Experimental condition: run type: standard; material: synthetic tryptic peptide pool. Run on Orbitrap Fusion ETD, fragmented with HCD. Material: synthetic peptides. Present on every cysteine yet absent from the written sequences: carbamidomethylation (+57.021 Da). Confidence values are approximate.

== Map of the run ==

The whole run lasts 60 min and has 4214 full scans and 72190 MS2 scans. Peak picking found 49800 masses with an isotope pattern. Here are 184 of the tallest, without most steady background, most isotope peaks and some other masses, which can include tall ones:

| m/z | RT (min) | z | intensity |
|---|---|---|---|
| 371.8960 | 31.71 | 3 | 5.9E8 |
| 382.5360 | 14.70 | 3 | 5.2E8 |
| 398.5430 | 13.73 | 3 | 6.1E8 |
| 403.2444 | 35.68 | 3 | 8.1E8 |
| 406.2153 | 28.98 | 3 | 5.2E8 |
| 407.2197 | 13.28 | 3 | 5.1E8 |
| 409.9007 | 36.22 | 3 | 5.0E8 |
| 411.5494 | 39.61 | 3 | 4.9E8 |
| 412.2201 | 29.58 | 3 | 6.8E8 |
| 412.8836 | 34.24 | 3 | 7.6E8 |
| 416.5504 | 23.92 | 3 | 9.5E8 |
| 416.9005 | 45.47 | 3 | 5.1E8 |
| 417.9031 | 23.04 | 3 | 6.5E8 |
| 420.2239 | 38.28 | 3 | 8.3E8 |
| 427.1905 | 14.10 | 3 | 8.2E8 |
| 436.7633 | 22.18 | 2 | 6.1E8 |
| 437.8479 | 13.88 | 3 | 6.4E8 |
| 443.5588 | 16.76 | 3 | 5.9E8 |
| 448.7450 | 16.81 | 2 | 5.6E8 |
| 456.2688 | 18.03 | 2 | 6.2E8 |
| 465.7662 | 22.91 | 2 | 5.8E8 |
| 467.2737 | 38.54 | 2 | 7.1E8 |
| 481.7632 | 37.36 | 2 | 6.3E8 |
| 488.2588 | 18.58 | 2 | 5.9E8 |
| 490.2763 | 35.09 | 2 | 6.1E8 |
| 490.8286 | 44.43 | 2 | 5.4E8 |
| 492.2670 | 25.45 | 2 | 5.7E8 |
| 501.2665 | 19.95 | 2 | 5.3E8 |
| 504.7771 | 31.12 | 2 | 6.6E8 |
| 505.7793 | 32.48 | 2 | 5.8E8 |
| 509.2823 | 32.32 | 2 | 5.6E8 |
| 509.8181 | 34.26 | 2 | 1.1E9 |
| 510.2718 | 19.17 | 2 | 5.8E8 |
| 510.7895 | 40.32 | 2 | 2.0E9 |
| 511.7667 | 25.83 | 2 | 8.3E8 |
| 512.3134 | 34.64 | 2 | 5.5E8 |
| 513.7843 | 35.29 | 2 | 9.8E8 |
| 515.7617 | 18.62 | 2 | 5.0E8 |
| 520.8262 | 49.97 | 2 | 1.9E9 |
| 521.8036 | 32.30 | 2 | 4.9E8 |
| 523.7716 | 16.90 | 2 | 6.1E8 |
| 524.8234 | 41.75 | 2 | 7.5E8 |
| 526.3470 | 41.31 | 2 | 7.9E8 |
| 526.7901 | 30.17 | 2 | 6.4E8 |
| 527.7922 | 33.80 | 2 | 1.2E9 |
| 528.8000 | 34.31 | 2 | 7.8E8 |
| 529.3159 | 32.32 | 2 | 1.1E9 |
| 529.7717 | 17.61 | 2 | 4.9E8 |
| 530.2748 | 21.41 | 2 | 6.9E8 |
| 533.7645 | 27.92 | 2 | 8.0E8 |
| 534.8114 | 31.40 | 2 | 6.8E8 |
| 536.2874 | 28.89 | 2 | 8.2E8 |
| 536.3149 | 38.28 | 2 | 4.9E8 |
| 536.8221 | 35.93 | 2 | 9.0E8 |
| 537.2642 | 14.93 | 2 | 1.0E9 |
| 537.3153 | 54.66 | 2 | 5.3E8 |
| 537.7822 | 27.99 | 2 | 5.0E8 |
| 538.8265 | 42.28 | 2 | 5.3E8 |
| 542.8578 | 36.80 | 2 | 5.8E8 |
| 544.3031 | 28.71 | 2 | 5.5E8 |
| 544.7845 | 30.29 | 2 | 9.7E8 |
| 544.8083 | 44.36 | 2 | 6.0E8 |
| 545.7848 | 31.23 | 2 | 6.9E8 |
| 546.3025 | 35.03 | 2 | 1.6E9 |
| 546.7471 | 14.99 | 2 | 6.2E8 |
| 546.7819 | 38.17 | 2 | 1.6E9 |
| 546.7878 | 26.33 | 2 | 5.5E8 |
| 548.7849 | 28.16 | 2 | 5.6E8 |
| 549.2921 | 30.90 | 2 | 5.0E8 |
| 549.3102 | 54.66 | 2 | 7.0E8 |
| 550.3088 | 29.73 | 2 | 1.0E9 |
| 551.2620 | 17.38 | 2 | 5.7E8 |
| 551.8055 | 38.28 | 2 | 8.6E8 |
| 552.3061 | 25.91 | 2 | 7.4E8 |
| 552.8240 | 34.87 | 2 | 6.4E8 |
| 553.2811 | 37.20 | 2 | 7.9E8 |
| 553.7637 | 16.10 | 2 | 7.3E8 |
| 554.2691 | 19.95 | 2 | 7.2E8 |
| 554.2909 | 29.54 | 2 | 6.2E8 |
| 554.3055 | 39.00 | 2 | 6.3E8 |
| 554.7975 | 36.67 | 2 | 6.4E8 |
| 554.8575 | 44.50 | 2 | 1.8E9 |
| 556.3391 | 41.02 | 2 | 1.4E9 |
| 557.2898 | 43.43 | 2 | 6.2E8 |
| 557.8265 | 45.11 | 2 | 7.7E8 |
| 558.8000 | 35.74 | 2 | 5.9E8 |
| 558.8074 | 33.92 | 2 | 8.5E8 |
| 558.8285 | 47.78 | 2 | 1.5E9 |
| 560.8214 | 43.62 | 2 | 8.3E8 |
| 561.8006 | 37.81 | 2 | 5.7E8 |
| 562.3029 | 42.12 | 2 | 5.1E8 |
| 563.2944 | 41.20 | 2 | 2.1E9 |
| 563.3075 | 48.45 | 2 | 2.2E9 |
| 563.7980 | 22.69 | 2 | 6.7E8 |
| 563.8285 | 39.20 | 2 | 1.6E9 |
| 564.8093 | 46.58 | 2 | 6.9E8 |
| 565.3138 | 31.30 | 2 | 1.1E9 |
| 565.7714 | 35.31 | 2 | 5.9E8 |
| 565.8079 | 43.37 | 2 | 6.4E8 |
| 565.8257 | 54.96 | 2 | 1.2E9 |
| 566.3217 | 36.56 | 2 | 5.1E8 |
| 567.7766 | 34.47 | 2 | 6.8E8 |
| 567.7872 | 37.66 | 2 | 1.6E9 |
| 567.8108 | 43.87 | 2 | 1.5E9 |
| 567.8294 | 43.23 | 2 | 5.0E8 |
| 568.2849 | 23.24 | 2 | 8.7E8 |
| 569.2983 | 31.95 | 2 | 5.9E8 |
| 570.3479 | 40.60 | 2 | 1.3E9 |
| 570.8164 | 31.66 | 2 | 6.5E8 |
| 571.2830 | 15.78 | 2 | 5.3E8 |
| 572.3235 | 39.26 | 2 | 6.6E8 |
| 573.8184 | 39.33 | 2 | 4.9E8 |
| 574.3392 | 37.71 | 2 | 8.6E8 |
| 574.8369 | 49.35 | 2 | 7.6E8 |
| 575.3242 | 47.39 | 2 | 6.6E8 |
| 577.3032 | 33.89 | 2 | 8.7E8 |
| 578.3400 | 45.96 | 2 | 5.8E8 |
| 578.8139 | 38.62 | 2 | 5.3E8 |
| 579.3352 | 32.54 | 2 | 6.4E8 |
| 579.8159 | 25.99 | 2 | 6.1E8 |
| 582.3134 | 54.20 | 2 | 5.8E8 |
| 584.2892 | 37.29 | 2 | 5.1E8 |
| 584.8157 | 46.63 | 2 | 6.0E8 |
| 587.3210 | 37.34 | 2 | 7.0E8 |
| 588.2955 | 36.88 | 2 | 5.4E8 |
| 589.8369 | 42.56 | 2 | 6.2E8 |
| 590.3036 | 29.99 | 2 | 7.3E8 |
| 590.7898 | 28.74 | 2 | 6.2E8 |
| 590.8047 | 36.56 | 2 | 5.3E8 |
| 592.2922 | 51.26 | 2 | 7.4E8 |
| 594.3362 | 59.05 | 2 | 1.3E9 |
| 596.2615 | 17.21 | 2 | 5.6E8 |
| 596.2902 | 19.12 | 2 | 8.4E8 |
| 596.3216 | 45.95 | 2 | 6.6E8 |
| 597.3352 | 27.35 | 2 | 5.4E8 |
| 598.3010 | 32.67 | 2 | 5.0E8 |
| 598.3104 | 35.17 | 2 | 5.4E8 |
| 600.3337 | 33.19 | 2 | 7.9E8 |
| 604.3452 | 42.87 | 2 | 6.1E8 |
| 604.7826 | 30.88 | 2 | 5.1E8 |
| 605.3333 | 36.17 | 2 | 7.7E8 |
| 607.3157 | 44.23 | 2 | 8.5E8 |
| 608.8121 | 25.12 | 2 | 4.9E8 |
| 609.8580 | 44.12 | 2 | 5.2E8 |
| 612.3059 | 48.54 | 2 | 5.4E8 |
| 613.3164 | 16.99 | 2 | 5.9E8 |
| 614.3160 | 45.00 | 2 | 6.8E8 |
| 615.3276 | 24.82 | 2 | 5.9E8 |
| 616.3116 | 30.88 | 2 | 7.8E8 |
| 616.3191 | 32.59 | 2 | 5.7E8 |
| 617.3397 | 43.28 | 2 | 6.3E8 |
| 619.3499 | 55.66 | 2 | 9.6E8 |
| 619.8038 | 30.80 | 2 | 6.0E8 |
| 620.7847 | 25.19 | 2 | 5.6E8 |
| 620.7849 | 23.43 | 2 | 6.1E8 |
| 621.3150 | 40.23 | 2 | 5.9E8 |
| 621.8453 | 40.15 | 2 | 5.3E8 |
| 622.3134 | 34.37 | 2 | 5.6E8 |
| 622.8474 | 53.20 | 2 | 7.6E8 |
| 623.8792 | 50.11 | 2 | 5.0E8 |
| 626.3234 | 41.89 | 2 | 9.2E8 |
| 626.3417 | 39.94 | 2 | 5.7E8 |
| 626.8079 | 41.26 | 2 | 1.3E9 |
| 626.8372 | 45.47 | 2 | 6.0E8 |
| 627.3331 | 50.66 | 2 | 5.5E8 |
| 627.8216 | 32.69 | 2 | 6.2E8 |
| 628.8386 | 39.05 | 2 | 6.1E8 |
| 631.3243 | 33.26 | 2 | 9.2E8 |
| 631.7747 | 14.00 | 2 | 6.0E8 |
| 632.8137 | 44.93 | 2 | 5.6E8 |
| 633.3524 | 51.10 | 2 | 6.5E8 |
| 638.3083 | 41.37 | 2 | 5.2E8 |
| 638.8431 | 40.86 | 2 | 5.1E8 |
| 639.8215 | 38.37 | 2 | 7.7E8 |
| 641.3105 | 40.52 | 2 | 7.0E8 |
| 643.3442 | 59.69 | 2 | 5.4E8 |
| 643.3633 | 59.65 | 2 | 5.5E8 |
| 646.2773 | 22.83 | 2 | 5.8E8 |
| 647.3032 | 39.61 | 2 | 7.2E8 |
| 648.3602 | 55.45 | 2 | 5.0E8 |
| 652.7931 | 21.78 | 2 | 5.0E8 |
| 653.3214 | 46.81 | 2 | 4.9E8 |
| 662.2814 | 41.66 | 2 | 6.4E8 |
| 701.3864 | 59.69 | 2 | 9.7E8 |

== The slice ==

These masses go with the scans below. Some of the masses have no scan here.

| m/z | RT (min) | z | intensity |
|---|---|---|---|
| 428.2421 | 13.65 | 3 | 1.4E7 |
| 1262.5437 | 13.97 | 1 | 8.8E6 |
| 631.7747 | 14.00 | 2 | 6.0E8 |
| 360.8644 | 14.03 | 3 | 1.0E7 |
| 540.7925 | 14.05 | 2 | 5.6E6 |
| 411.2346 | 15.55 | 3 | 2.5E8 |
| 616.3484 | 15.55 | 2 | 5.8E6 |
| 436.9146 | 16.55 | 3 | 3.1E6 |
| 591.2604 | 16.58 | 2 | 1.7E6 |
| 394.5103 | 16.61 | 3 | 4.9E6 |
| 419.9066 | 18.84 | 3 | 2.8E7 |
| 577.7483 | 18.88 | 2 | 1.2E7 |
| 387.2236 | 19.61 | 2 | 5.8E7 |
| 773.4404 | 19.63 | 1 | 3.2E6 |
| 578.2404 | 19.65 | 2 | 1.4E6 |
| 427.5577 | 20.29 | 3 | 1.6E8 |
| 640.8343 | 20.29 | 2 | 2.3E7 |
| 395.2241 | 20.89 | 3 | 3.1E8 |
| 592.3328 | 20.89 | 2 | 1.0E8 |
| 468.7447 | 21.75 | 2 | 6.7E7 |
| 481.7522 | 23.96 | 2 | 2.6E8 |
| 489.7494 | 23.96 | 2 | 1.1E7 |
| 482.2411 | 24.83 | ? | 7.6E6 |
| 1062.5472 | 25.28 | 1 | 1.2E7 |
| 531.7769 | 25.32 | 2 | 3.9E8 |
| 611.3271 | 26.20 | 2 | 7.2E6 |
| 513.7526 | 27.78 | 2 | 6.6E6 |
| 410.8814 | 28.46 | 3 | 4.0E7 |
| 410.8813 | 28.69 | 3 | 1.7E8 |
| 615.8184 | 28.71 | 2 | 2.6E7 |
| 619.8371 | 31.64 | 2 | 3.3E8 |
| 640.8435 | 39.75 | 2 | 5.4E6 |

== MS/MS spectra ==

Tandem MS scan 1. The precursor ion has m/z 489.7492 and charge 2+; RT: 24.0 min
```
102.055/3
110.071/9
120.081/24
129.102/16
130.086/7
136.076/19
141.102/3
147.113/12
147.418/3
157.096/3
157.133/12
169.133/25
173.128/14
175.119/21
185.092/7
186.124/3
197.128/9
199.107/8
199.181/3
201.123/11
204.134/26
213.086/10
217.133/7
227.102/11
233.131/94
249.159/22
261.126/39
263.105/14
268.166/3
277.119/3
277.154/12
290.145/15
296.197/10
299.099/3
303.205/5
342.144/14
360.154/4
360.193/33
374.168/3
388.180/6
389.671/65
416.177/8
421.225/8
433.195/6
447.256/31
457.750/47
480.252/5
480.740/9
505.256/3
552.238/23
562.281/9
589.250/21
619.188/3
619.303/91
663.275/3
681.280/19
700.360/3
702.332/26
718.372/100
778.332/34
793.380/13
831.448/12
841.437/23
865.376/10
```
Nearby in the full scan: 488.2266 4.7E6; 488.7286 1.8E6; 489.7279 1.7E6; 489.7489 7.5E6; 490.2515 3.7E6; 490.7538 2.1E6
Ranking:
1. M[+15.9949]LVGDSGVGK - 99%
Fragment ions: 147.113 y1 +K; 204.134 y2 +G; 303.205 y3 +V; 447.256 y5 +SG; 562.281 y6 +D; 619.303 y7 +G; 718.372 y8 +V; 831.448 y9 +L; 261.126 b2 +M[+15.9949]L; 360.193 b3 +V; 129.102 y1-H2O; 130.086 y1-NH3; 186.124 y2-H2O; 700.360 y8-H2O; 197.128 b2-CH4SO; 296.197 b3-CH4SO; 233.131 a2; 457.750 parent-CH4SO²⁺; 480.740 parent-H2O²⁺; 157.096 internal VG

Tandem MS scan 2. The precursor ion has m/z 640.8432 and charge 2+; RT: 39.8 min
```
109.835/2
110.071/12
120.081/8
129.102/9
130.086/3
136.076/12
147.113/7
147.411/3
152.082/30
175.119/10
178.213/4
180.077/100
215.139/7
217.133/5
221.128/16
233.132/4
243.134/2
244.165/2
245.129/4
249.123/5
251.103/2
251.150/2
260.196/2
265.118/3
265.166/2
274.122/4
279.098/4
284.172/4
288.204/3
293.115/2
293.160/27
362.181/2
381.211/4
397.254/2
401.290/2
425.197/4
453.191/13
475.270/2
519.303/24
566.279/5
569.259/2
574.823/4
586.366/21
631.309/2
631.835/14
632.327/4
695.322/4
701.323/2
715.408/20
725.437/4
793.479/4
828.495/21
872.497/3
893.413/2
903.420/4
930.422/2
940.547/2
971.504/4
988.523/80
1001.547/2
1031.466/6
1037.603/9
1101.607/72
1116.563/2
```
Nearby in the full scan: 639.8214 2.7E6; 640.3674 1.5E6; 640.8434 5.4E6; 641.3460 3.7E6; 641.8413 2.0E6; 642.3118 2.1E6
Ranking:
1. [+42.0106]-HICLEGQLIR - 85%
Fragment ions: 175.119 y1 +R; 288.204 y2 +I; 401.290 y3 +L; 586.366 y5 +GQ; 715.408 y6 +E; 828.495 y7 +L; 988.523 y8 +C; 1101.607 y9 +I; 180.077 b1 +[+42.0106]-H; 293.160 b2 +I; 453.191 b3 +C; 566.279 b4 +L; 695.322 b5 +E; 971.504 y8-NH3; 152.082 a1; 265.166 a2; 425.197 a3; 631.835 parent-H2O²⁺; 632.327 parent-NH3²⁺; 215.139 internal LE-CO; 243.134 internal LE; 274.122 internal IC; 110.071 immonium H

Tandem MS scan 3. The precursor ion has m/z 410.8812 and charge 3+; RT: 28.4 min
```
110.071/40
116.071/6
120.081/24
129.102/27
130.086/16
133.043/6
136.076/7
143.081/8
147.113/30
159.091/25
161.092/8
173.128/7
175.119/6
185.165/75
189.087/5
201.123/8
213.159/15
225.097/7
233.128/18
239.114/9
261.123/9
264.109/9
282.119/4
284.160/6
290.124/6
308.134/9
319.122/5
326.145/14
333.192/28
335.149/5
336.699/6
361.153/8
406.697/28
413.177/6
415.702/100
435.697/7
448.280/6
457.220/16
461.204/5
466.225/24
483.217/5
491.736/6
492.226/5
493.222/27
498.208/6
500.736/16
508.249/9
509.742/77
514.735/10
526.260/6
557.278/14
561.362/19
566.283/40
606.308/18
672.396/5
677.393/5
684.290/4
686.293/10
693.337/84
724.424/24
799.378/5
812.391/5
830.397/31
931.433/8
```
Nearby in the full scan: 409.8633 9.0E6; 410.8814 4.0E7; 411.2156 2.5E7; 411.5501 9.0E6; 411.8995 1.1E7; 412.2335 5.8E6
Ranking:
1. VLSTHSLCWK - 99%
Fragment ions: 147.113 y1 +K; 333.192 y2 +W; 493.222 y3 +C; 606.308 y4 +L; 693.337 y5 +S; 830.397 y6 +H; 415.702 y6²⁺; 466.225 y7²⁺ +T; 509.742 y8²⁺ +S; 566.283 y9²⁺ +L; 213.159 b2 +VL; 129.102 y1-H2O; 130.086 y1-NH3; 812.391 y6-H2O; 406.697 y6-H2O²⁺; 457.220 y7-H2O²⁺; 500.736 y8-H2O²⁺; 557.278 y9-H2O²⁺; 185.165 a2; 161.092 internal ST-CO; 173.128 internal LS-CO; 189.087 internal ST; 201.123 internal LS; 225.097 internal HS; 239.114 internal TH; 308.134 internal STH-H2O; 326.145 internal STH; 361.153 internal SLC; 413.177 internal STHS; 498.208 internal HSLC; 110.071 immonium H; 133.043 immonium C(cam); 159.091 immonium W

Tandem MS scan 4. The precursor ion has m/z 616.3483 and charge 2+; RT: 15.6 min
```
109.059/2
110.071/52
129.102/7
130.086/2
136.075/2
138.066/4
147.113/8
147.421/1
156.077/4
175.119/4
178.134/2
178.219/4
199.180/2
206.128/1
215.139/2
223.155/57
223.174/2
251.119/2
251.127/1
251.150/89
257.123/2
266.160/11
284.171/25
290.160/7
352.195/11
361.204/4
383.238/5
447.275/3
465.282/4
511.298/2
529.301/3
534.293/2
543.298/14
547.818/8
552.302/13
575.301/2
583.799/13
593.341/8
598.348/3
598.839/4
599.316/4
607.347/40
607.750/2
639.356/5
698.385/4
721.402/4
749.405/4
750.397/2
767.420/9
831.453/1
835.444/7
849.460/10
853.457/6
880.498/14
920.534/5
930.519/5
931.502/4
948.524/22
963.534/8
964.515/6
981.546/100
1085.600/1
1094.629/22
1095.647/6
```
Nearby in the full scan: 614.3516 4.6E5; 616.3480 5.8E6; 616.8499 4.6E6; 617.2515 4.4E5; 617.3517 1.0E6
Ranking:
1. HLTLQQQVHK - 99%
Fragment ions: 147.113 y1 +K; 284.171 y2 +H; 383.238 y3 +V; 511.298 y4 +Q; 639.356 y5 +Q; 767.420 y6 +Q; 880.498 y7 +L; 981.546 y8 +T; 1094.629 y9 +L; 547.818 y9²⁺; 251.150 b2 +HL; 352.195 b3 +T; 465.282 b4 +L; 593.341 b5 +Q; 721.402 b6 +Q; 361.204 b6²⁺; 849.460 b7 +Q; 948.524 b8 +V; 543.298 b9²⁺ +H; 129.102 y1-H2O; 130.086 y1-NH3; 266.160 y2-H2O; 963.534 y8-H2O; 964.515 y8-NH3; 447.275 b4-H2O; 831.453 b7-H2O; 930.519 b8-H2O; 931.502 b8-NH3; 534.293 b9-H2O²⁺; 223.155 a2; 920.534 a8; 607.347 parent-H2O²⁺; 215.139 internal LT; 257.123 internal QQ; 110.071 immonium H; 1095.647 y9 M+1

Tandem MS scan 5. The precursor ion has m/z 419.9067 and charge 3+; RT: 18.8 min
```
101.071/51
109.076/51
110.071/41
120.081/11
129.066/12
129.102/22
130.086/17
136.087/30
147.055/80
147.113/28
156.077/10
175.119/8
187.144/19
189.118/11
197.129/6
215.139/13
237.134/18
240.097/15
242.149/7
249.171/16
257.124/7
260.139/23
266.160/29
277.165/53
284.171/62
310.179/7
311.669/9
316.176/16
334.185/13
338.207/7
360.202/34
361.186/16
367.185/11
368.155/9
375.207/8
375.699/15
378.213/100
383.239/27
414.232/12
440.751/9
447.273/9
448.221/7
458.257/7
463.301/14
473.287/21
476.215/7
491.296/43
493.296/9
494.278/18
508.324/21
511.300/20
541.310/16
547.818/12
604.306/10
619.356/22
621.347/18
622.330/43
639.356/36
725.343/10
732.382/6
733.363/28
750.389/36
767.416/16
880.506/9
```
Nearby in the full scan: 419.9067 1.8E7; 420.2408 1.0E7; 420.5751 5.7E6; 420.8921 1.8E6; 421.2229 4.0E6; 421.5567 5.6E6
Relative to scan 4, this peptide measures about 26.02 Da heavier. Shared peaks include scan 4's y1, y2, y3, y4, y5, y6, y7 and y9²⁺. Shifted by that mass: scan 4's b2 to 277.165, b3 to 378.213, b4 to 491.296, b5 to 619.356.
Ranking:
1. [+26.0157]-HLTLQQQVHK - 85%
Fragment ions: 147.113 y1 +K; 284.171 y2 +H; 383.239 y3 +V; 511.300 y4 +Q; 639.356 y5 +Q; 767.416 y6 +Q; 880.506 y7 +L; 440.751 y7²⁺; 547.818 y9²⁺ +LT; 277.165 b2 +[+26.0157]-HL; 378.213 b3 +T; 491.296 b4 +L; 619.356 b5 +Q; 310.179 b5²⁺; 129.102 y1-H2O; 130.086 y1-NH3; 266.160 y2-H2O; 622.330 y5-NH3; 311.669 y5-NH3²⁺; 750.389 y6-NH3; 375.699 y6-NH3²⁺; 360.202 b3-H2O; 473.287 b4-H2O; 136.087 a1; 249.171 a2; 463.301 a4; 414.232 parent-NH3³⁺; 187.144 internal LT-CO; 197.129 internal LT-H2O; 215.139 internal LT; 237.134 internal VH; 242.149 internal LQ; 257.124 internal QQ; 101.071 immonium Q; 110.071 immonium H

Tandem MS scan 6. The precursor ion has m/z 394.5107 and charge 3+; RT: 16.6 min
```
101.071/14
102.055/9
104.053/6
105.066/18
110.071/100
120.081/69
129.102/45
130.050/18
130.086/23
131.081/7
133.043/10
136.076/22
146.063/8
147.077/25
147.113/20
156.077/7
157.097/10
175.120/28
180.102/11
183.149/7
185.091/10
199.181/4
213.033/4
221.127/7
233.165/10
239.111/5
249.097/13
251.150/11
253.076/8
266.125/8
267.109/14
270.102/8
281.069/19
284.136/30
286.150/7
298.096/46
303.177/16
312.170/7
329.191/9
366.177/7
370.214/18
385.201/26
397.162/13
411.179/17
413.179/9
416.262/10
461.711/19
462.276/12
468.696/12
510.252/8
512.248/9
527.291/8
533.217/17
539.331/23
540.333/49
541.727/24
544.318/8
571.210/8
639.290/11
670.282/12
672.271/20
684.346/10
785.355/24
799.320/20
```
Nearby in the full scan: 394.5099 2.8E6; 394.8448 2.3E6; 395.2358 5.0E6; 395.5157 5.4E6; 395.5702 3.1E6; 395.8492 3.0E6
Ranking:
1. VCHLCVEHQ - 99%
Fragment ions: 147.077 y1 +Q; 284.136 y2 +H; 413.179 y3 +E; 512.248 y4 +V; 672.271 y5 +C; 785.355 y6 +L; 461.711 y7²⁺ +H; 541.727 y8²⁺ +C; 397.162 b3 +VCH; 510.252 b4 +L; 670.282 b5 +C; 130.050 y1-NH3; 266.125 y2-H2O; 267.109 y2-NH3; 533.217 y8-NH3²⁺; 366.177 internal VEH; 411.179 internal CHL; 571.210 internal CHLC; 101.071 immonium Q; 102.055 immonium E; 110.071 immonium H; 133.043 immonium C(cam)

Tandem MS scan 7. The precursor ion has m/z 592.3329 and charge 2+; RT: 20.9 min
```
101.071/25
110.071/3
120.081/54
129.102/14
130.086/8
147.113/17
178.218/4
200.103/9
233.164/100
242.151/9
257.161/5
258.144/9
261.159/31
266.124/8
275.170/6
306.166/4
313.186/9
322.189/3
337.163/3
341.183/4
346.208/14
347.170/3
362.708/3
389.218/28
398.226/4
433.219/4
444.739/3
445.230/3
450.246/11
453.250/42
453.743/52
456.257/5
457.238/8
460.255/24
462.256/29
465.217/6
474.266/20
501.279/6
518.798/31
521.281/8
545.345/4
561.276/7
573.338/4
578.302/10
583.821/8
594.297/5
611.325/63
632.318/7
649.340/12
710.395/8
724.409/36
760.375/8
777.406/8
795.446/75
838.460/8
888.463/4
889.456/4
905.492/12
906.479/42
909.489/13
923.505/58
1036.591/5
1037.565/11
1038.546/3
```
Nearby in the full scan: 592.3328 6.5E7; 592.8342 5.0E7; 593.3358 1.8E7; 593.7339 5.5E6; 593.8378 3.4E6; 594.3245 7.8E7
Ranking:
1. FLQAIHQAQK - 99%
Fragment ions: 147.113 y1 +K; 275.170 y2 +Q; 346.208 y3 +A; 474.266 y4 +Q; 611.325 y5 +H; 306.166 y5²⁺; 724.409 y6 +I; 362.708 y6²⁺; 795.446 y7 +A; 398.226 y7²⁺; 923.505 y8 +Q; 462.256 y8²⁺; 1036.591 y9 +L; 518.798 y9²⁺; 261.159 b2 +FL; 389.218 b3 +Q; 460.255 b4 +A; 573.338 b5 +I; 710.395 b6 +H; 838.460 b7 +Q; 909.489 b8 +A; 129.102 y1-H2O; 130.086 y1-NH3; 257.161 y2-H2O; 258.144 y2-NH3; 456.257 y4-H2O; 457.238 y4-NH3; 594.297 y5-NH3; 906.479 y8-NH3; 453.743 y8-NH3²⁺; 233.164 a2; 545.345 a5; 583.821 parent-NH3²⁺; 200.103 internal QA; 242.151 internal LQ; 266.124 internal HQ; 313.186 internal LQA; 322.189 internal AIH; 337.163 internal HQA; 450.246 internal QAIH; 465.217 internal HQAQ; 101.071 immonium Q; 110.071 immonium H; 120.081 immonium F

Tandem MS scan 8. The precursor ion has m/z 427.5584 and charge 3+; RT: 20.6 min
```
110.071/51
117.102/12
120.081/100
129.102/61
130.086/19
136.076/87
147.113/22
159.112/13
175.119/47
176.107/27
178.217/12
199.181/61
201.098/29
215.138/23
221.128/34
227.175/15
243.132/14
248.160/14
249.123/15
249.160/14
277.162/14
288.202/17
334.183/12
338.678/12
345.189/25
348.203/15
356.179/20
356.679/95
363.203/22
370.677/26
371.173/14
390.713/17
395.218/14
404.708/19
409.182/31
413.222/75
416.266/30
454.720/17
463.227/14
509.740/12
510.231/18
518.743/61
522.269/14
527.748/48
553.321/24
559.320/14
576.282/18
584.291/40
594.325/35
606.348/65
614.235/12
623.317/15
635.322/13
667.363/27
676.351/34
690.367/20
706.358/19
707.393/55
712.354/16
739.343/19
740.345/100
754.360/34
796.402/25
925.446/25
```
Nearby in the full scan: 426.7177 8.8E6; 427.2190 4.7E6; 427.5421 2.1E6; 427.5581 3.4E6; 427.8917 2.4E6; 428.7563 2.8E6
Ranking:
1. LLEEENHQLR - 99%
Fragment ions: 175.119 y1 +R; 288.202 y2 +L; 416.266 y3 +Q; 553.321 y4 +H; 277.162 y4²⁺; 667.363 y5 +N; 334.183 y5²⁺; 796.402 y6 +E; 925.446 y7 +E; 463.227 y7²⁺; 527.748 y8²⁺ +E; 584.291 y9²⁺ +L; 227.175 b2 +LL; 454.720 y7-NH3²⁺; 518.743 y8-H2O²⁺; 199.181 a2; 110.071 immonium H

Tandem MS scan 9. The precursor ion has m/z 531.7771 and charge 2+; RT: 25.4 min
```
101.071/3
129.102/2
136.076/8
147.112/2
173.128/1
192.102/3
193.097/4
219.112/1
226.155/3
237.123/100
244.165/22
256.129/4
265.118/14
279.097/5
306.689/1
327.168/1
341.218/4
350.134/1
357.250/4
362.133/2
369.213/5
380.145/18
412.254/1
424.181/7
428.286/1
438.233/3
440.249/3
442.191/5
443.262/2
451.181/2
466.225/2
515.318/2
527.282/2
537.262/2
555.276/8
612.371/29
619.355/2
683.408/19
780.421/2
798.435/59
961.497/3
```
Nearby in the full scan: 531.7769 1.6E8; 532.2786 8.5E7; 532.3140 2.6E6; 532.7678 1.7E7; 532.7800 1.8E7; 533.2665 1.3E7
Ranking:
1. TYDAPSALPK - 99%
Fragment ions: 147.112 y1 +K; 244.165 y2 +P; 357.250 y3 +L; 428.286 y4 +A; 515.318 y5 +S; 612.371 y6 +P; 306.689 y6²⁺; 683.408 y7 +A; 798.435 y8 +D; 961.497 y9 +Y; 265.118 b2 +TY; 380.145 b3 +D; 451.181 b4 +A; 129.102 y1-H2O; 226.155 y2-H2O; 780.421 y8-H2O; 362.133 b3-H2O; 237.123 a2; 256.129 internal APS; 279.097 internal YD; 327.168 internal APSA; 350.134 internal YDA; 369.213 internal PSAL; 136.076 immonium Y

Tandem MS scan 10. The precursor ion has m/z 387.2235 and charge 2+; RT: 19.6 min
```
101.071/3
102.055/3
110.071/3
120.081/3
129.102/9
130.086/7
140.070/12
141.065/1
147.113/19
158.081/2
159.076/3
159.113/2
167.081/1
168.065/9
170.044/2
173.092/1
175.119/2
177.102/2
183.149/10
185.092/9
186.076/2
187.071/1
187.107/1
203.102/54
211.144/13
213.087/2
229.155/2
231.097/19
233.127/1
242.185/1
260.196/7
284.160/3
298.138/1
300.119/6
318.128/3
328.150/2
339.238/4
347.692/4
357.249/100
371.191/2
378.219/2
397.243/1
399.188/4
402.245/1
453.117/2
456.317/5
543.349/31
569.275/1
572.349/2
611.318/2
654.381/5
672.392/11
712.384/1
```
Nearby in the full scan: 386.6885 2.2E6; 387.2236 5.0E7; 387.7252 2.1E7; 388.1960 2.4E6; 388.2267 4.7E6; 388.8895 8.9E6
Ranking:
1. TESVPLK - 99%
Fragment ions: 147.113 y1 +K; 260.196 y2 +L; 357.249 y3 +P; 456.317 y4 +V; 543.349 y5 +S; 672.392 y6 +E; 231.097 b2 +TE; 318.128 b3 +S; 129.102 y1-H2O; 130.086 y1-NH3; 242.185 y2-H2O; 339.238 y3-H2O; 654.381 y6-H2O; 213.087 b2-H2O; 300.119 b3-H2O; 399.188 b4-H2O; 203.102 a2; 378.219 parent-H2O²⁺; 159.113 internal SV-CO; 183.149 internal PL-CO; 187.107 internal SV; 211.144 internal PL; 284.160 internal SVP; 397.243 internal SVPL; 102.055 immonium E

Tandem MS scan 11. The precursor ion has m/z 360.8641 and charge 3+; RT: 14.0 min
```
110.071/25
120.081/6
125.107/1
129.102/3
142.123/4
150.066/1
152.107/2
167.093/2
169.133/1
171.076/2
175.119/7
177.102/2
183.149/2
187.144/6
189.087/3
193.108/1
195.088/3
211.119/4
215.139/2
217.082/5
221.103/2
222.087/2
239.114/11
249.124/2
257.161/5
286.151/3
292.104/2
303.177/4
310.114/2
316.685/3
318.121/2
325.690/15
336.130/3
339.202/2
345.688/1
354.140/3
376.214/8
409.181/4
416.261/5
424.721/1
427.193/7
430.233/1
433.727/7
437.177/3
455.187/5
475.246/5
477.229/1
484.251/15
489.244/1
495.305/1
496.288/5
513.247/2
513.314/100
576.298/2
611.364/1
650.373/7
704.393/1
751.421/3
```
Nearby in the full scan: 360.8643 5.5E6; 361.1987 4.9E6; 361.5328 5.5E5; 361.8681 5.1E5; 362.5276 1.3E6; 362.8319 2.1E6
Ranking:
1. LTDTHPIQR - 99%
Fragment ions: 175.119 y1 +R; 303.177 y2 +Q; 416.261 y3 +I; 513.314 y4 +P; 257.161 y4²⁺; 650.373 y5 +H; 325.690 y5²⁺; 751.421 y6 +T; 376.214 y6²⁺; 433.727 y7²⁺ +D; 484.251 y8²⁺ +T; 215.139 b2 +LT; 286.151 y2-NH3; 495.305 y4-H2O; 496.288 y4-NH3; 424.721 y7-H2O²⁺; 475.246 y8-H2O²⁺; 187.144 a2; 189.087 internal TD-CO; 211.119 internal TH-CO; 217.082 internal TD; 221.103 internal TH-H2O; 239.114 internal TH; 336.130 internal DTH-H2O; 339.202 internal PIQ; 354.140 internal DTH; 455.187 internal TDTH; 110.071 immonium H

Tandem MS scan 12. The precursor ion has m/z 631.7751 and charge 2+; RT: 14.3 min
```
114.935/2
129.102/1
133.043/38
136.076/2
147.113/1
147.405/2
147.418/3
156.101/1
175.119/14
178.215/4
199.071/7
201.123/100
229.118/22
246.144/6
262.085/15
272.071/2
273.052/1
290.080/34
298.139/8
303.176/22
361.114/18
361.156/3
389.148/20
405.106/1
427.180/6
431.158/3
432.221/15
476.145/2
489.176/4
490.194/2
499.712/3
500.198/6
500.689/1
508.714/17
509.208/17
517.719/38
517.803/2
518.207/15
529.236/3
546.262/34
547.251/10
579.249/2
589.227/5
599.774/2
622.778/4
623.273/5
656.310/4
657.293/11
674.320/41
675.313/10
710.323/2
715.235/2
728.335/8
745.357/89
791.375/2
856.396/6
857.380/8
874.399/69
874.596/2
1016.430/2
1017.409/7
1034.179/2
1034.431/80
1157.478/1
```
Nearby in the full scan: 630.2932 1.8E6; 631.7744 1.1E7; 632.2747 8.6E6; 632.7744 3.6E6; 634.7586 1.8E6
Ranking:
1. DICEAQNEQR - 99%
Fragment ions: 175.119 y1 +R; 303.176 y2 +Q; 432.221 y3 +E; 546.262 y4 +N; 674.320 y5 +Q; 745.357 y6 +A; 874.399 y7 +E; 1034.431 y8 +C; 517.719 y8²⁺; 229.118 b2 +DI; 389.148 b3 +C; 589.227 b5 +EA; 529.236 y4-NH3; 656.310 y5-H2O; 657.293 y5-NH3; 728.335 y6-NH3; 856.396 y7-H2O; 857.380 y7-NH3; 1017.409 y8-NH3; 508.714 y8-H2O²⁺; 509.208 y8-NH3²⁺; 201.123 a2; 361.156 a3; 262.085 internal CE-CO; 272.071 internal CE-H2O; 290.080 internal CE; 361.114 internal CEA; 489.176 internal CEAQ; 133.043 immonium C(cam); 675.313 y5 M+1

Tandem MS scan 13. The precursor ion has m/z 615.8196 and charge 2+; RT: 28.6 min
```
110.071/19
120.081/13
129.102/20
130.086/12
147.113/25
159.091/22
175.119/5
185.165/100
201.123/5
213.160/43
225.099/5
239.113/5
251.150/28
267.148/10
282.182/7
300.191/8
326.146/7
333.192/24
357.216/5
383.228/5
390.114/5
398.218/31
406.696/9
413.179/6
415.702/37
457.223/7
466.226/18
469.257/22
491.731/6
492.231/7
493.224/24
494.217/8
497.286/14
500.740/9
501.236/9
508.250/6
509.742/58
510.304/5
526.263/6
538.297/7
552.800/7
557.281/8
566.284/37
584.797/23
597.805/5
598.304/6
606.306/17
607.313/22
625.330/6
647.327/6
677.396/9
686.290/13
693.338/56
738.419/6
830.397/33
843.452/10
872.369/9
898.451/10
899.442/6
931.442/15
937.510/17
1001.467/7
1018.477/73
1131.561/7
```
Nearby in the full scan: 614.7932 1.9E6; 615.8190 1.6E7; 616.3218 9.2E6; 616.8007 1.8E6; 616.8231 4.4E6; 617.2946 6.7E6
Same neutral mass as scan 3, in a different charge state and at about the same time. Shared peaks include that scan's y3, y4, y5, y6, y6²⁺, y7²⁺, y8²⁺ and y9²⁺.
Ranking:
1. VLSTHSLCWK - 99%
Fragment ions: 147.113 y1 +K; 333.192 y2 +W; 493.224 y3 +C; 606.306 y4 +L; 693.338 y5 +S; 830.397 y6 +H; 415.702 y6²⁺; 931.442 y7 +T; 466.226 y7²⁺; 1018.477 y8 +S; 509.742 y8²⁺; 1131.561 y9 +L; 566.284 y9²⁺; 213.160 b2 +VL; 300.191 b3 +S; 538.297 b5 +TH; 625.330 b6 +S; 738.419 b7 +L; 898.451 b8 +C; 129.102 y1-H2O; 130.086 y1-NH3; 406.696 y6-H2O²⁺; 457.223 y7-H2O²⁺; 500.740 y8-H2O²⁺; 557.281 y9-H2O²⁺; 282.182 b3-H2O; 383.228 b4-H2O; 185.165 a2; 510.304 a5; 201.123 internal LS; 225.099 internal HS; 239.113 internal TH; 326.146 internal STH; 413.179 internal STHS; 110.071 immonium H; 159.091 immonium W; 501.236 y8-H2O²⁺ M+1; 899.442 b8 M+1

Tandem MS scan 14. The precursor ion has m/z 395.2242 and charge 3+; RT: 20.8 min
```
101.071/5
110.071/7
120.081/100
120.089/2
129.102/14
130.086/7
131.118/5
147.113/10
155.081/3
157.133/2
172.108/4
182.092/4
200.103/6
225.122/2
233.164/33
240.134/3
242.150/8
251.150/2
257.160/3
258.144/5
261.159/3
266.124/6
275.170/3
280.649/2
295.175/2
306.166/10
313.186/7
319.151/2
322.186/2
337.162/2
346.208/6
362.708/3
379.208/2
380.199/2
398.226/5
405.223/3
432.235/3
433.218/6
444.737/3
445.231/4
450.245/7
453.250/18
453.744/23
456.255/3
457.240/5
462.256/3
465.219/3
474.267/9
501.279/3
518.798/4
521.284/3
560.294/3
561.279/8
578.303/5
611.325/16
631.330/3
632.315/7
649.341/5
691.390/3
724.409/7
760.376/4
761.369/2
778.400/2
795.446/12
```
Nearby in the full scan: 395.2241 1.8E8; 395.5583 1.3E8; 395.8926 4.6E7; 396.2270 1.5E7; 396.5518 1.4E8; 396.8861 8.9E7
The same neutral mass as scan 7, in a different charge state and at about the same time. Shared peaks include scan 7's y5, y5²⁺, y6, y6²⁺, y7, y7²⁺, y8²⁺ and y9²⁺.
Ranking:
1. FLQAIHQAQK - 99%
Fragment ions: 147.113 y1 +K; 275.170 y2 +Q; 346.208 y3 +A; 474.267 y4 +Q; 611.325 y5 +H; 306.166 y5²⁺; 724.409 y6 +I; 362.708 y6²⁺; 795.446 y7 +A; 398.226 y7²⁺; 462.256 y8²⁺ +Q; 518.798 y9²⁺ +L; 261.159 b2 +FL; 129.102 y1-H2O; 130.086 y1-NH3; 257.160 y2-H2O; 258.144 y2-NH3; 456.255 y4-H2O; 457.240 y4-NH3; 453.744 y8-NH3²⁺; 233.164 a2; 172.108 internal QA-CO; 200.103 internal QA; 242.150 internal LQ; 251.150 internal IH; 266.124 internal HQ; 313.186 internal LQA; 322.186 internal AIH; 337.162 internal HQA; 379.208 internal IHQ; 450.245 internal QAIH; 465.219 internal HQAQ; 101.071 immonium Q; 110.071 immonium H; 120.081 immonium F

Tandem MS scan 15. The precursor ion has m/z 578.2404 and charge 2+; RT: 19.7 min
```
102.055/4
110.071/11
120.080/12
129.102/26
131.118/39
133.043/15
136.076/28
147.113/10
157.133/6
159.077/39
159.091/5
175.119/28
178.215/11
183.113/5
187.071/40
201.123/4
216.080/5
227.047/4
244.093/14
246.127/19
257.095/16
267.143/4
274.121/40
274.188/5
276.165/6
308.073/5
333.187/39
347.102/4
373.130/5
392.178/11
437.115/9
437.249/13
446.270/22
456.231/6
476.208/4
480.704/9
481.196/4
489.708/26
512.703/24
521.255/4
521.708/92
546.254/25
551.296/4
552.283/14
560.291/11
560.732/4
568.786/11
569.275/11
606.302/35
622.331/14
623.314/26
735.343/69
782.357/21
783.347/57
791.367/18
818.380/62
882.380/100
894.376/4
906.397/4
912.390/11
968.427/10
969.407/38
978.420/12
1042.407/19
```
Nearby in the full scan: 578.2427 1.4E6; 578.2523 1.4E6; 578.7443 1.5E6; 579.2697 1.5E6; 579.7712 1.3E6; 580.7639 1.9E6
Ranking:
1. DAGECAN[+0.9840]YVR - 98%
Fragment ions: 175.119 y1 +R; 274.188 y2 +V; 437.249 y3 +Y; 552.283 y4 +N[+0.9840]; 623.314 y5 +A; 783.347 y6 +C; 392.178 y6²⁺; 912.390 y7 +E; 969.407 y8 +G; 187.071 b2 +DA; 244.093 b3 +G; 373.130 b4 +E; 894.376 y7-H2O; 476.208 y8-H2O²⁺; 159.077 a2; 347.102 internal GEC; 102.055 immonium E; 133.043 immonium C(cam); 136.076 immonium Y

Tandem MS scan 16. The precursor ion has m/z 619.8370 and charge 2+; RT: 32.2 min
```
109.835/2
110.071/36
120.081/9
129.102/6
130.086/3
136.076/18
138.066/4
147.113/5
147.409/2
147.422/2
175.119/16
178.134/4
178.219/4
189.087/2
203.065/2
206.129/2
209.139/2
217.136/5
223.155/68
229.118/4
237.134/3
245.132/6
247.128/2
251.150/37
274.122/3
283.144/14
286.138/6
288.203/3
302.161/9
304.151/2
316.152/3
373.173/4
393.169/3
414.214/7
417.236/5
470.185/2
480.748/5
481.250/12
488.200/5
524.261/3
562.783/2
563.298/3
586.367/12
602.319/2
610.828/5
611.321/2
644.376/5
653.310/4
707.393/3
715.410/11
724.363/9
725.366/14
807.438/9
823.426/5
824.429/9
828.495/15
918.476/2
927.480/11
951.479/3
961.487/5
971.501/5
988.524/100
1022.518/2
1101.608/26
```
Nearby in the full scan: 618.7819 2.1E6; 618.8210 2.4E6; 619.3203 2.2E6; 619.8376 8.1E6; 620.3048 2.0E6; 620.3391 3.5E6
Against scan 2, the neutral mass is about 42.01 Da lighter. Recurring here: scan 2's y1, y2, y5, y6, y7, y8 and y9. Shifted by that mass: scan 2's b2 to 251.150, b4 to 524.261, b5 to 653.310.
Ranking:
1. HICLEGQLIR - 99%
Fragment ions: 175.119 y1 +R; 288.203 y2 +I; 586.367 y5 +GQL; 715.410 y6 +E; 828.495 y7 +L; 988.524 y8 +C; 1101.608 y9 +I; 251.150 b2 +HI; 524.261 b4 +CL; 653.310 b5 +E; 951.479 b8 +GQL; 971.501 y8-NH3; 393.169 b3-H2O; 223.155 a2; 610.828 parent-H2O²⁺; 611.321 parent-NH3²⁺; 274.122 internal IC; 110.071 immonium H

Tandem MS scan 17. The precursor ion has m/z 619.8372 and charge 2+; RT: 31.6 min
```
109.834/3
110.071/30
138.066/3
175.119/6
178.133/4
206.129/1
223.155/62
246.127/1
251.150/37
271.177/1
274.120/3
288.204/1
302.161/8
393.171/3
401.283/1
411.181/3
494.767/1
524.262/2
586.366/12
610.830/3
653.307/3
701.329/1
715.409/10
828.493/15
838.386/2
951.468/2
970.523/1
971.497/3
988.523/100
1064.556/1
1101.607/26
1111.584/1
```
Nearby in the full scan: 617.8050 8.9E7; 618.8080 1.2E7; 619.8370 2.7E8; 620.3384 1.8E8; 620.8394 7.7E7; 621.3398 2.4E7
Same precursor as scan 16. The peaks in common include that scan's b8, y1, y2, y5, y6, y7, y8 and y9.
Ranking:
1. HICLEGQLIR - 99%
Fragment ions: 175.119 y1 +R; 288.204 y2 +I; 401.283 y3 +L; 586.366 y5 +GQ; 715.409 y6 +E; 828.493 y7 +L; 988.523 y8 +C; 494.767 y8²⁺; 1101.607 y9 +I; 251.150 b2 +HI; 411.181 b3 +C; 524.262 b4 +L; 653.307 b5 +E; 838.386 b7 +GQ; 951.468 b8 +L; 1064.556 b9 +I; 271.177 y2-NH3; 971.497 y8-NH3; 393.171 b3-H2O; 223.155 a2; 610.830 parent-H2O²⁺; 246.127 internal IC-CO; 274.120 internal IC; 110.071 immonium H

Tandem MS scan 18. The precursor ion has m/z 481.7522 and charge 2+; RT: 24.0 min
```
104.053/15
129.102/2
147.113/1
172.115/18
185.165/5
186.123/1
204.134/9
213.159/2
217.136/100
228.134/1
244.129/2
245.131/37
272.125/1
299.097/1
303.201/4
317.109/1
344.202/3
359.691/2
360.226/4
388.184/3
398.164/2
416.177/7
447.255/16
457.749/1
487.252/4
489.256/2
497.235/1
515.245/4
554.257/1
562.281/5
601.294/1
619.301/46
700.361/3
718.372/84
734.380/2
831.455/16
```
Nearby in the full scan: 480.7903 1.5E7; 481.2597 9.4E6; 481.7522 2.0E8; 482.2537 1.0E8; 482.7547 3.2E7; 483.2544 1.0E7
Compared with scan 1, this peptide measures about 15.99 Da lighter. Shared peaks include that scan's y1, y2, y3, y5, y6, y7, y8 and y9. Shifted by that mass: that scan's b2 to 245.131, b3 to 344.202.
Ranking:
1. MLVGDSGVGK - 99%
Fragment ions: 147.113 y1 +K; 204.134 y2 +G; 303.201 y3 +V; 360.226 y4 +G; 447.255 y5 +S; 562.281 y6 +D; 619.301 y7 +G; 718.372 y8 +V; 359.691 y8²⁺; 831.455 y9 +L; 245.131 b2 +ML; 344.202 b3 +V; 129.102 y1-H2O; 186.123 y2-H2O; 601.294 y7-H2O; 700.361 y8-H2O; 217.136 a2; 185.165 internal LV-CO; 213.159 internal LV; 244.129 internal SGV; 272.125 internal VGD; 317.109 internal GDSG; 104.053 immonium M

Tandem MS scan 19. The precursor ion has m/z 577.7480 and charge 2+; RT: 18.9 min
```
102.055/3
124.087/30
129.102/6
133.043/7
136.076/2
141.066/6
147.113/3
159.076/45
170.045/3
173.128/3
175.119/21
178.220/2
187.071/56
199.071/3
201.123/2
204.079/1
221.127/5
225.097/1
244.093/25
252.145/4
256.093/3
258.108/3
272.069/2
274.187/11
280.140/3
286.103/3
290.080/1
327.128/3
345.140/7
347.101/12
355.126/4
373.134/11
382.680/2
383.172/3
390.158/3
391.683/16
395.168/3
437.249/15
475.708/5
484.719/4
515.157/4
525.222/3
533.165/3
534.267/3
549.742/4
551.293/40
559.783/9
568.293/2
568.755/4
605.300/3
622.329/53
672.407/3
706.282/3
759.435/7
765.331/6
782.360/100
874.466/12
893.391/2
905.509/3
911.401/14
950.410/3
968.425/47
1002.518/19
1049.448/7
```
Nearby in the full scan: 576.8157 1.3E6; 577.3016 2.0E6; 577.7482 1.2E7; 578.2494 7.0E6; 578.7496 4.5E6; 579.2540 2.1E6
Relative to scan 15, the neutral mass is about 0.98 Da lighter. The peaks in common include scan 15's b2, b3, b4, y1, y2 and y3. Moved by the same mass, divided by the ion's charge: that scan's y4 to 551.293, y5 to 622.329, y6 to 782.360, y6²⁺ to 391.683, y7 to 911.401.
Ranking:
1. DAGECANYVR - 99%
Fragment ions: 175.119 y1 +R; 274.187 y2 +V; 437.249 y3 +Y; 551.293 y4 +N; 622.329 y5 +A; 782.360 y6 +C; 391.683 y6²⁺; 911.401 y7 +E; 968.425 y8 +G; 484.719 y8²⁺; 187.071 b2 +DA; 244.093 b3 +G; 373.134 b4 +E; 533.165 b5 +C; 534.267 y4-NH3; 605.300 y5-NH3; 765.331 y6-NH3; 383.172 y6-NH3²⁺; 893.391 y7-H2O; 950.410 y8-H2O; 475.708 y8-H2O²⁺; 355.126 b4-H2O; 515.157 b5-H2O; 159.076 a2; 345.140 a4; 258.108 internal AGE; 272.069 internal EC-H2O; 290.080 internal EC; 347.101 internal GEC; 102.055 immonium E; 133.043 immonium C(cam); 136.076 immonium Y

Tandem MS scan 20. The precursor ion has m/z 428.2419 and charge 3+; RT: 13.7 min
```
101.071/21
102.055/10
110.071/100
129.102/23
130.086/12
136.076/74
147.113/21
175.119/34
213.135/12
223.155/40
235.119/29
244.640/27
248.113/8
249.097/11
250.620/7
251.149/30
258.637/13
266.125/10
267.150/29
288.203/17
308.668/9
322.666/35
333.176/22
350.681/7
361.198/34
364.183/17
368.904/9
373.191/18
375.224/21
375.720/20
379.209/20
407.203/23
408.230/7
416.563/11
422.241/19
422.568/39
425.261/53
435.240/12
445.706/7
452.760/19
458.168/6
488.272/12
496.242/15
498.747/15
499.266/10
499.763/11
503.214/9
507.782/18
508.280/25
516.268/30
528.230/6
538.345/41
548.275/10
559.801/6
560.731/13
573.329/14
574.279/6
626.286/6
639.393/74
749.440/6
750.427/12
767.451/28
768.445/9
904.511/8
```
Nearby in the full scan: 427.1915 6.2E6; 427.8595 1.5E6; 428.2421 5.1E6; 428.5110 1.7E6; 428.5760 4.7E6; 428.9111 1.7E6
Ranking:
1. HIQHQTIHIR - 99%
Fragment ions: 175.119 y1 +R; 288.203 y2 +I; 425.261 y3 +H; 213.135 y3²⁺; 538.345 y4 +I; 639.393 y5 +T; 767.451 y6 +Q; 904.511 y7 +H; 452.760 y7²⁺; 573.329 y9²⁺ +IQ; 251.149 b2 +HI; 379.209 b3 +Q; 516.268 b4 +H; 258.637 b4²⁺; 322.666 b5²⁺ +Q; 373.191 b6²⁺ +T; 749.440 y6-H2O; 750.427 y6-NH3; 375.224 y6-H2O²⁺; 375.720 y6-NH3²⁺; 507.782 y8-H2O²⁺; 508.280 y8-NH3²⁺; 361.198 b3-H2O; 364.183 b6-H2O²⁺; 223.155 a2; 488.272 a4; 422.241 parent-H2O³⁺; 422.568 parent-NH3³⁺; 266.125 internal QH; 101.071 immonium Q; 110.071 immonium H; 768.445 y6 M+1

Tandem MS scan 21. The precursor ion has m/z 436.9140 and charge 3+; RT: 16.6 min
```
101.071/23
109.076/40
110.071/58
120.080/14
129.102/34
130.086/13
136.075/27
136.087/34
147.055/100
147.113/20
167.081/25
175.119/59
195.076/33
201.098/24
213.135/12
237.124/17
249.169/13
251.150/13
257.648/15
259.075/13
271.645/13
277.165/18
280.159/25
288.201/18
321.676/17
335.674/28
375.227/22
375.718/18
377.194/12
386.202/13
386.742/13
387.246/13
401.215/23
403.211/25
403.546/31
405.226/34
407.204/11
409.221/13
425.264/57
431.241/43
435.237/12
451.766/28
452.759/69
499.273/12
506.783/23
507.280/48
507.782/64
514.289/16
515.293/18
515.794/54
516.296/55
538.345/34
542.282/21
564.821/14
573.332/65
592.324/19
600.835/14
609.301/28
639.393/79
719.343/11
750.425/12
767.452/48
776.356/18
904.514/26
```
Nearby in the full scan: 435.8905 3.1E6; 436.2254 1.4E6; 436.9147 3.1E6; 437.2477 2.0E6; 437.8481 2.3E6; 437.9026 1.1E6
Against scan 20, the neutral mass is about 26.02 Da heavier. Recurring here: that scan's y3, y3²⁺, y4, y5, y6, y7, y7²⁺ and y9²⁺. Shifted by that mass, divided by the ion's charge: scan 20's b2 to 277.165, b3 to 405.226, b4 to 542.282, b4²⁺ to 271.645, b5²⁺ to 335.674.
Ranking:
1. [+26.0157]-HIQHQTIHIR - 70%
Fragment ions: 175.119 y1 +R; 288.201 y2 +I; 425.264 y3 +H; 213.135 y3²⁺; 538.345 y4 +I; 639.393 y5 +T; 767.452 y6 +Q; 904.514 y7 +H; 452.759 y7²⁺; 573.332 y9²⁺ +IQ; 277.165 b2 +[+26.0157]-HI; 405.226 b3 +Q; 542.282 b4 +H; 271.645 b4²⁺; 335.674 b5²⁺ +Q; 386.202 b6²⁺ +T; 750.425 y6-NH3; 375.227 y6-H2O²⁺; 375.718 y6-NH3²⁺; 507.782 y8-H2O²⁺; 564.821 y9-NH3²⁺; 377.194 b6-H2O²⁺; 136.087 a1; 249.169 a2; 514.289 a4; 431.241 parent-NH3³⁺; 251.150 internal IH; 101.071 immonium Q; 110.071 immonium H

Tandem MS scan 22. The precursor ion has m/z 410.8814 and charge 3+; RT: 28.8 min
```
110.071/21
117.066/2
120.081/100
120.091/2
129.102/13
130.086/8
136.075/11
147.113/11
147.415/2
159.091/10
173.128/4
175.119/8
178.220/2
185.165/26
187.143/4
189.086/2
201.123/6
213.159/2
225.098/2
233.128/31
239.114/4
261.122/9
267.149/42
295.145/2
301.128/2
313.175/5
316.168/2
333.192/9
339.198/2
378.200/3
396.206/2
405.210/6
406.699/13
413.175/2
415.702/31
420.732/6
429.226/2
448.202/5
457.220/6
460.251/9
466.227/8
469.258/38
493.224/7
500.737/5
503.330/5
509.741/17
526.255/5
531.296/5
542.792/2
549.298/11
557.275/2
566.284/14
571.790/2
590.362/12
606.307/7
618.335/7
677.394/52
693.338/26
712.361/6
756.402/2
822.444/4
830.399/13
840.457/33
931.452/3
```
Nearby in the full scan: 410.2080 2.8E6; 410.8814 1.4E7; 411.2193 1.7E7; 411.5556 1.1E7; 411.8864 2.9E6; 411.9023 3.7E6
The same precursor as scan 3 and at about the same time. Recurring here: that scan's y3, y4, y5, y6, y6²⁺, y7²⁺, y8²⁺ and y9²⁺.
Ranking:
1. VLSTHSLCWK - 99%
Fragment ions: 147.113 y1 +K; 333.192 y2 +W; 493.224 y3 +C; 606.307 y4 +L; 693.338 y5 +S; 830.399 y6 +H; 415.702 y6²⁺; 931.452 y7 +T; 466.227 y7²⁺; 509.741 y8²⁺ +S; 566.284 y9²⁺ +L; 213.159 b2 +VL; 129.102 y1-H2O; 130.086 y1-NH3; 316.168 y2-NH3; 295.145 y4-NH3²⁺; 406.699 y6-H2O²⁺; 457.220 y7-H2O²⁺; 500.737 y8-H2O²⁺; 557.275 y9-H2O²⁺; 185.165 a2; 405.210 parent-NH3³⁺; 413.175 internal STHS; 110.071 immonium H; 159.091 immonium W

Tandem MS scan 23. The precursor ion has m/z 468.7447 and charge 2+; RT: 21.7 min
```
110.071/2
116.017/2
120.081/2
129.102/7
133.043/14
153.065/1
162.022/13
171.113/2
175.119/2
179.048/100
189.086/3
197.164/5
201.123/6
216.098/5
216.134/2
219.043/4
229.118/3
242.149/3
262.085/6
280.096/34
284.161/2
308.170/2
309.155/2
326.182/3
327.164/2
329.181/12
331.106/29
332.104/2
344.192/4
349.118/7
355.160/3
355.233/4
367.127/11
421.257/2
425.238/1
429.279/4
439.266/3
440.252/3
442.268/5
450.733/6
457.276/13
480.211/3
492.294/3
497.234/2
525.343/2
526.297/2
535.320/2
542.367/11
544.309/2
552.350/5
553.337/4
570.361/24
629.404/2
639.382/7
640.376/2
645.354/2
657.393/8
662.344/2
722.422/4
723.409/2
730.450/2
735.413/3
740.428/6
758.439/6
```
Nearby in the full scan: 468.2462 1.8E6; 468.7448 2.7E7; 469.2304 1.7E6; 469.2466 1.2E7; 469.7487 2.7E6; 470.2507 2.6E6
Ranking:
1. KSQLLSTC - 99%
Fragment ions: 179.048 y1 +C; 280.096 y2 +T; 367.127 y3 +S; 480.211 y4 +L; 216.134 b2 +KS; 344.192 b3 +Q; 457.276 b4 +L; 570.361 b5 +L; 657.393 b6 +S; 758.439 b7 +T; 262.085 y2-H2O; 349.118 y3-H2O; 326.182 b3-H2O; 327.164 b3-NH3; 439.266 b4-H2O; 440.252 b4-NH3; 552.350 b5-H2O; 553.337 b5-NH3; 639.382 b6-H2O; 740.428 b7-H2O; 429.279 a4; 542.367 a5; 629.404 a6; 730.450 a7; 189.086 internal ST; 201.123 internal LS; 216.098 internal SQ; 242.149 internal QL; 329.181 internal SQL; 355.233 internal QLL; 442.268 internal SQLL; 133.043 immonium C(cam); 640.376 b6-H2O M+1

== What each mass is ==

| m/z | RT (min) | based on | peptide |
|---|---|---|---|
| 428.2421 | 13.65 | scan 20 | HIQHQTIHIR |
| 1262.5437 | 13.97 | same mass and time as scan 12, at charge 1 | DICEAQNEQR |
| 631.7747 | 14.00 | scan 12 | DICEAQNEQR |
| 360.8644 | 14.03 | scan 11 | LTDTHPIQR |
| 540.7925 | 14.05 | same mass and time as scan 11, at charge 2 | LTDTHPIQR |
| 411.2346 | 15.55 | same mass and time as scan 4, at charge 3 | HLTLQQQVHK |
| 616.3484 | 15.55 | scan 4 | HLTLQQQVHK |
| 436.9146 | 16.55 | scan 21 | [+26.0157]-HIQHQTIHIR (uncertain) |
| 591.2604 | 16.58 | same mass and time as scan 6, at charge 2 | VCHLCVEHQ |
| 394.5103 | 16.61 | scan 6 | VCHLCVEHQ |
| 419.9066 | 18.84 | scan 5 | [+26.0157]-HLTLQQQVHK |
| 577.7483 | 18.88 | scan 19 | DAGECANYVR |
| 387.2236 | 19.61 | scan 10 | TESVPLK |
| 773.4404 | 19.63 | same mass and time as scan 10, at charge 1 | TESVPLK |
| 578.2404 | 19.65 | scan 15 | DAGECAN[+0.9840]YVR |
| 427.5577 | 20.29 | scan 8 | LLEEENHQLR |
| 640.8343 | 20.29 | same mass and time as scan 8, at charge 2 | LLEEENHQLR |
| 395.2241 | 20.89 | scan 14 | FLQAIHQAQK |
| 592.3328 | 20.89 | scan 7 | FLQAIHQAQK |
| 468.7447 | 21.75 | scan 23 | KSQLLSTC |
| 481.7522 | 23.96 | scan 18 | MLVGDSGVGK |
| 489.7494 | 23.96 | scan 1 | M[+15.9949]LVGDSGVGK |
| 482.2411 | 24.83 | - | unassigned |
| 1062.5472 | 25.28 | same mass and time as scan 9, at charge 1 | TYDAPSALPK |
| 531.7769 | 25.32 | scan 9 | TYDAPSALPK |
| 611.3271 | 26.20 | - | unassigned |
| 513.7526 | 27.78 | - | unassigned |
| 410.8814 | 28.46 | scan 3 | VLSTHSLCWK |
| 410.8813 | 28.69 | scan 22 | VLSTHSLCWK |
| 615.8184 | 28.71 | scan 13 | VLSTHSLCWK |
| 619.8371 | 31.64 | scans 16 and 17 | HICLEGQLIR |
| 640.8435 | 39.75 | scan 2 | [+42.0106]-HICLEGQLIR |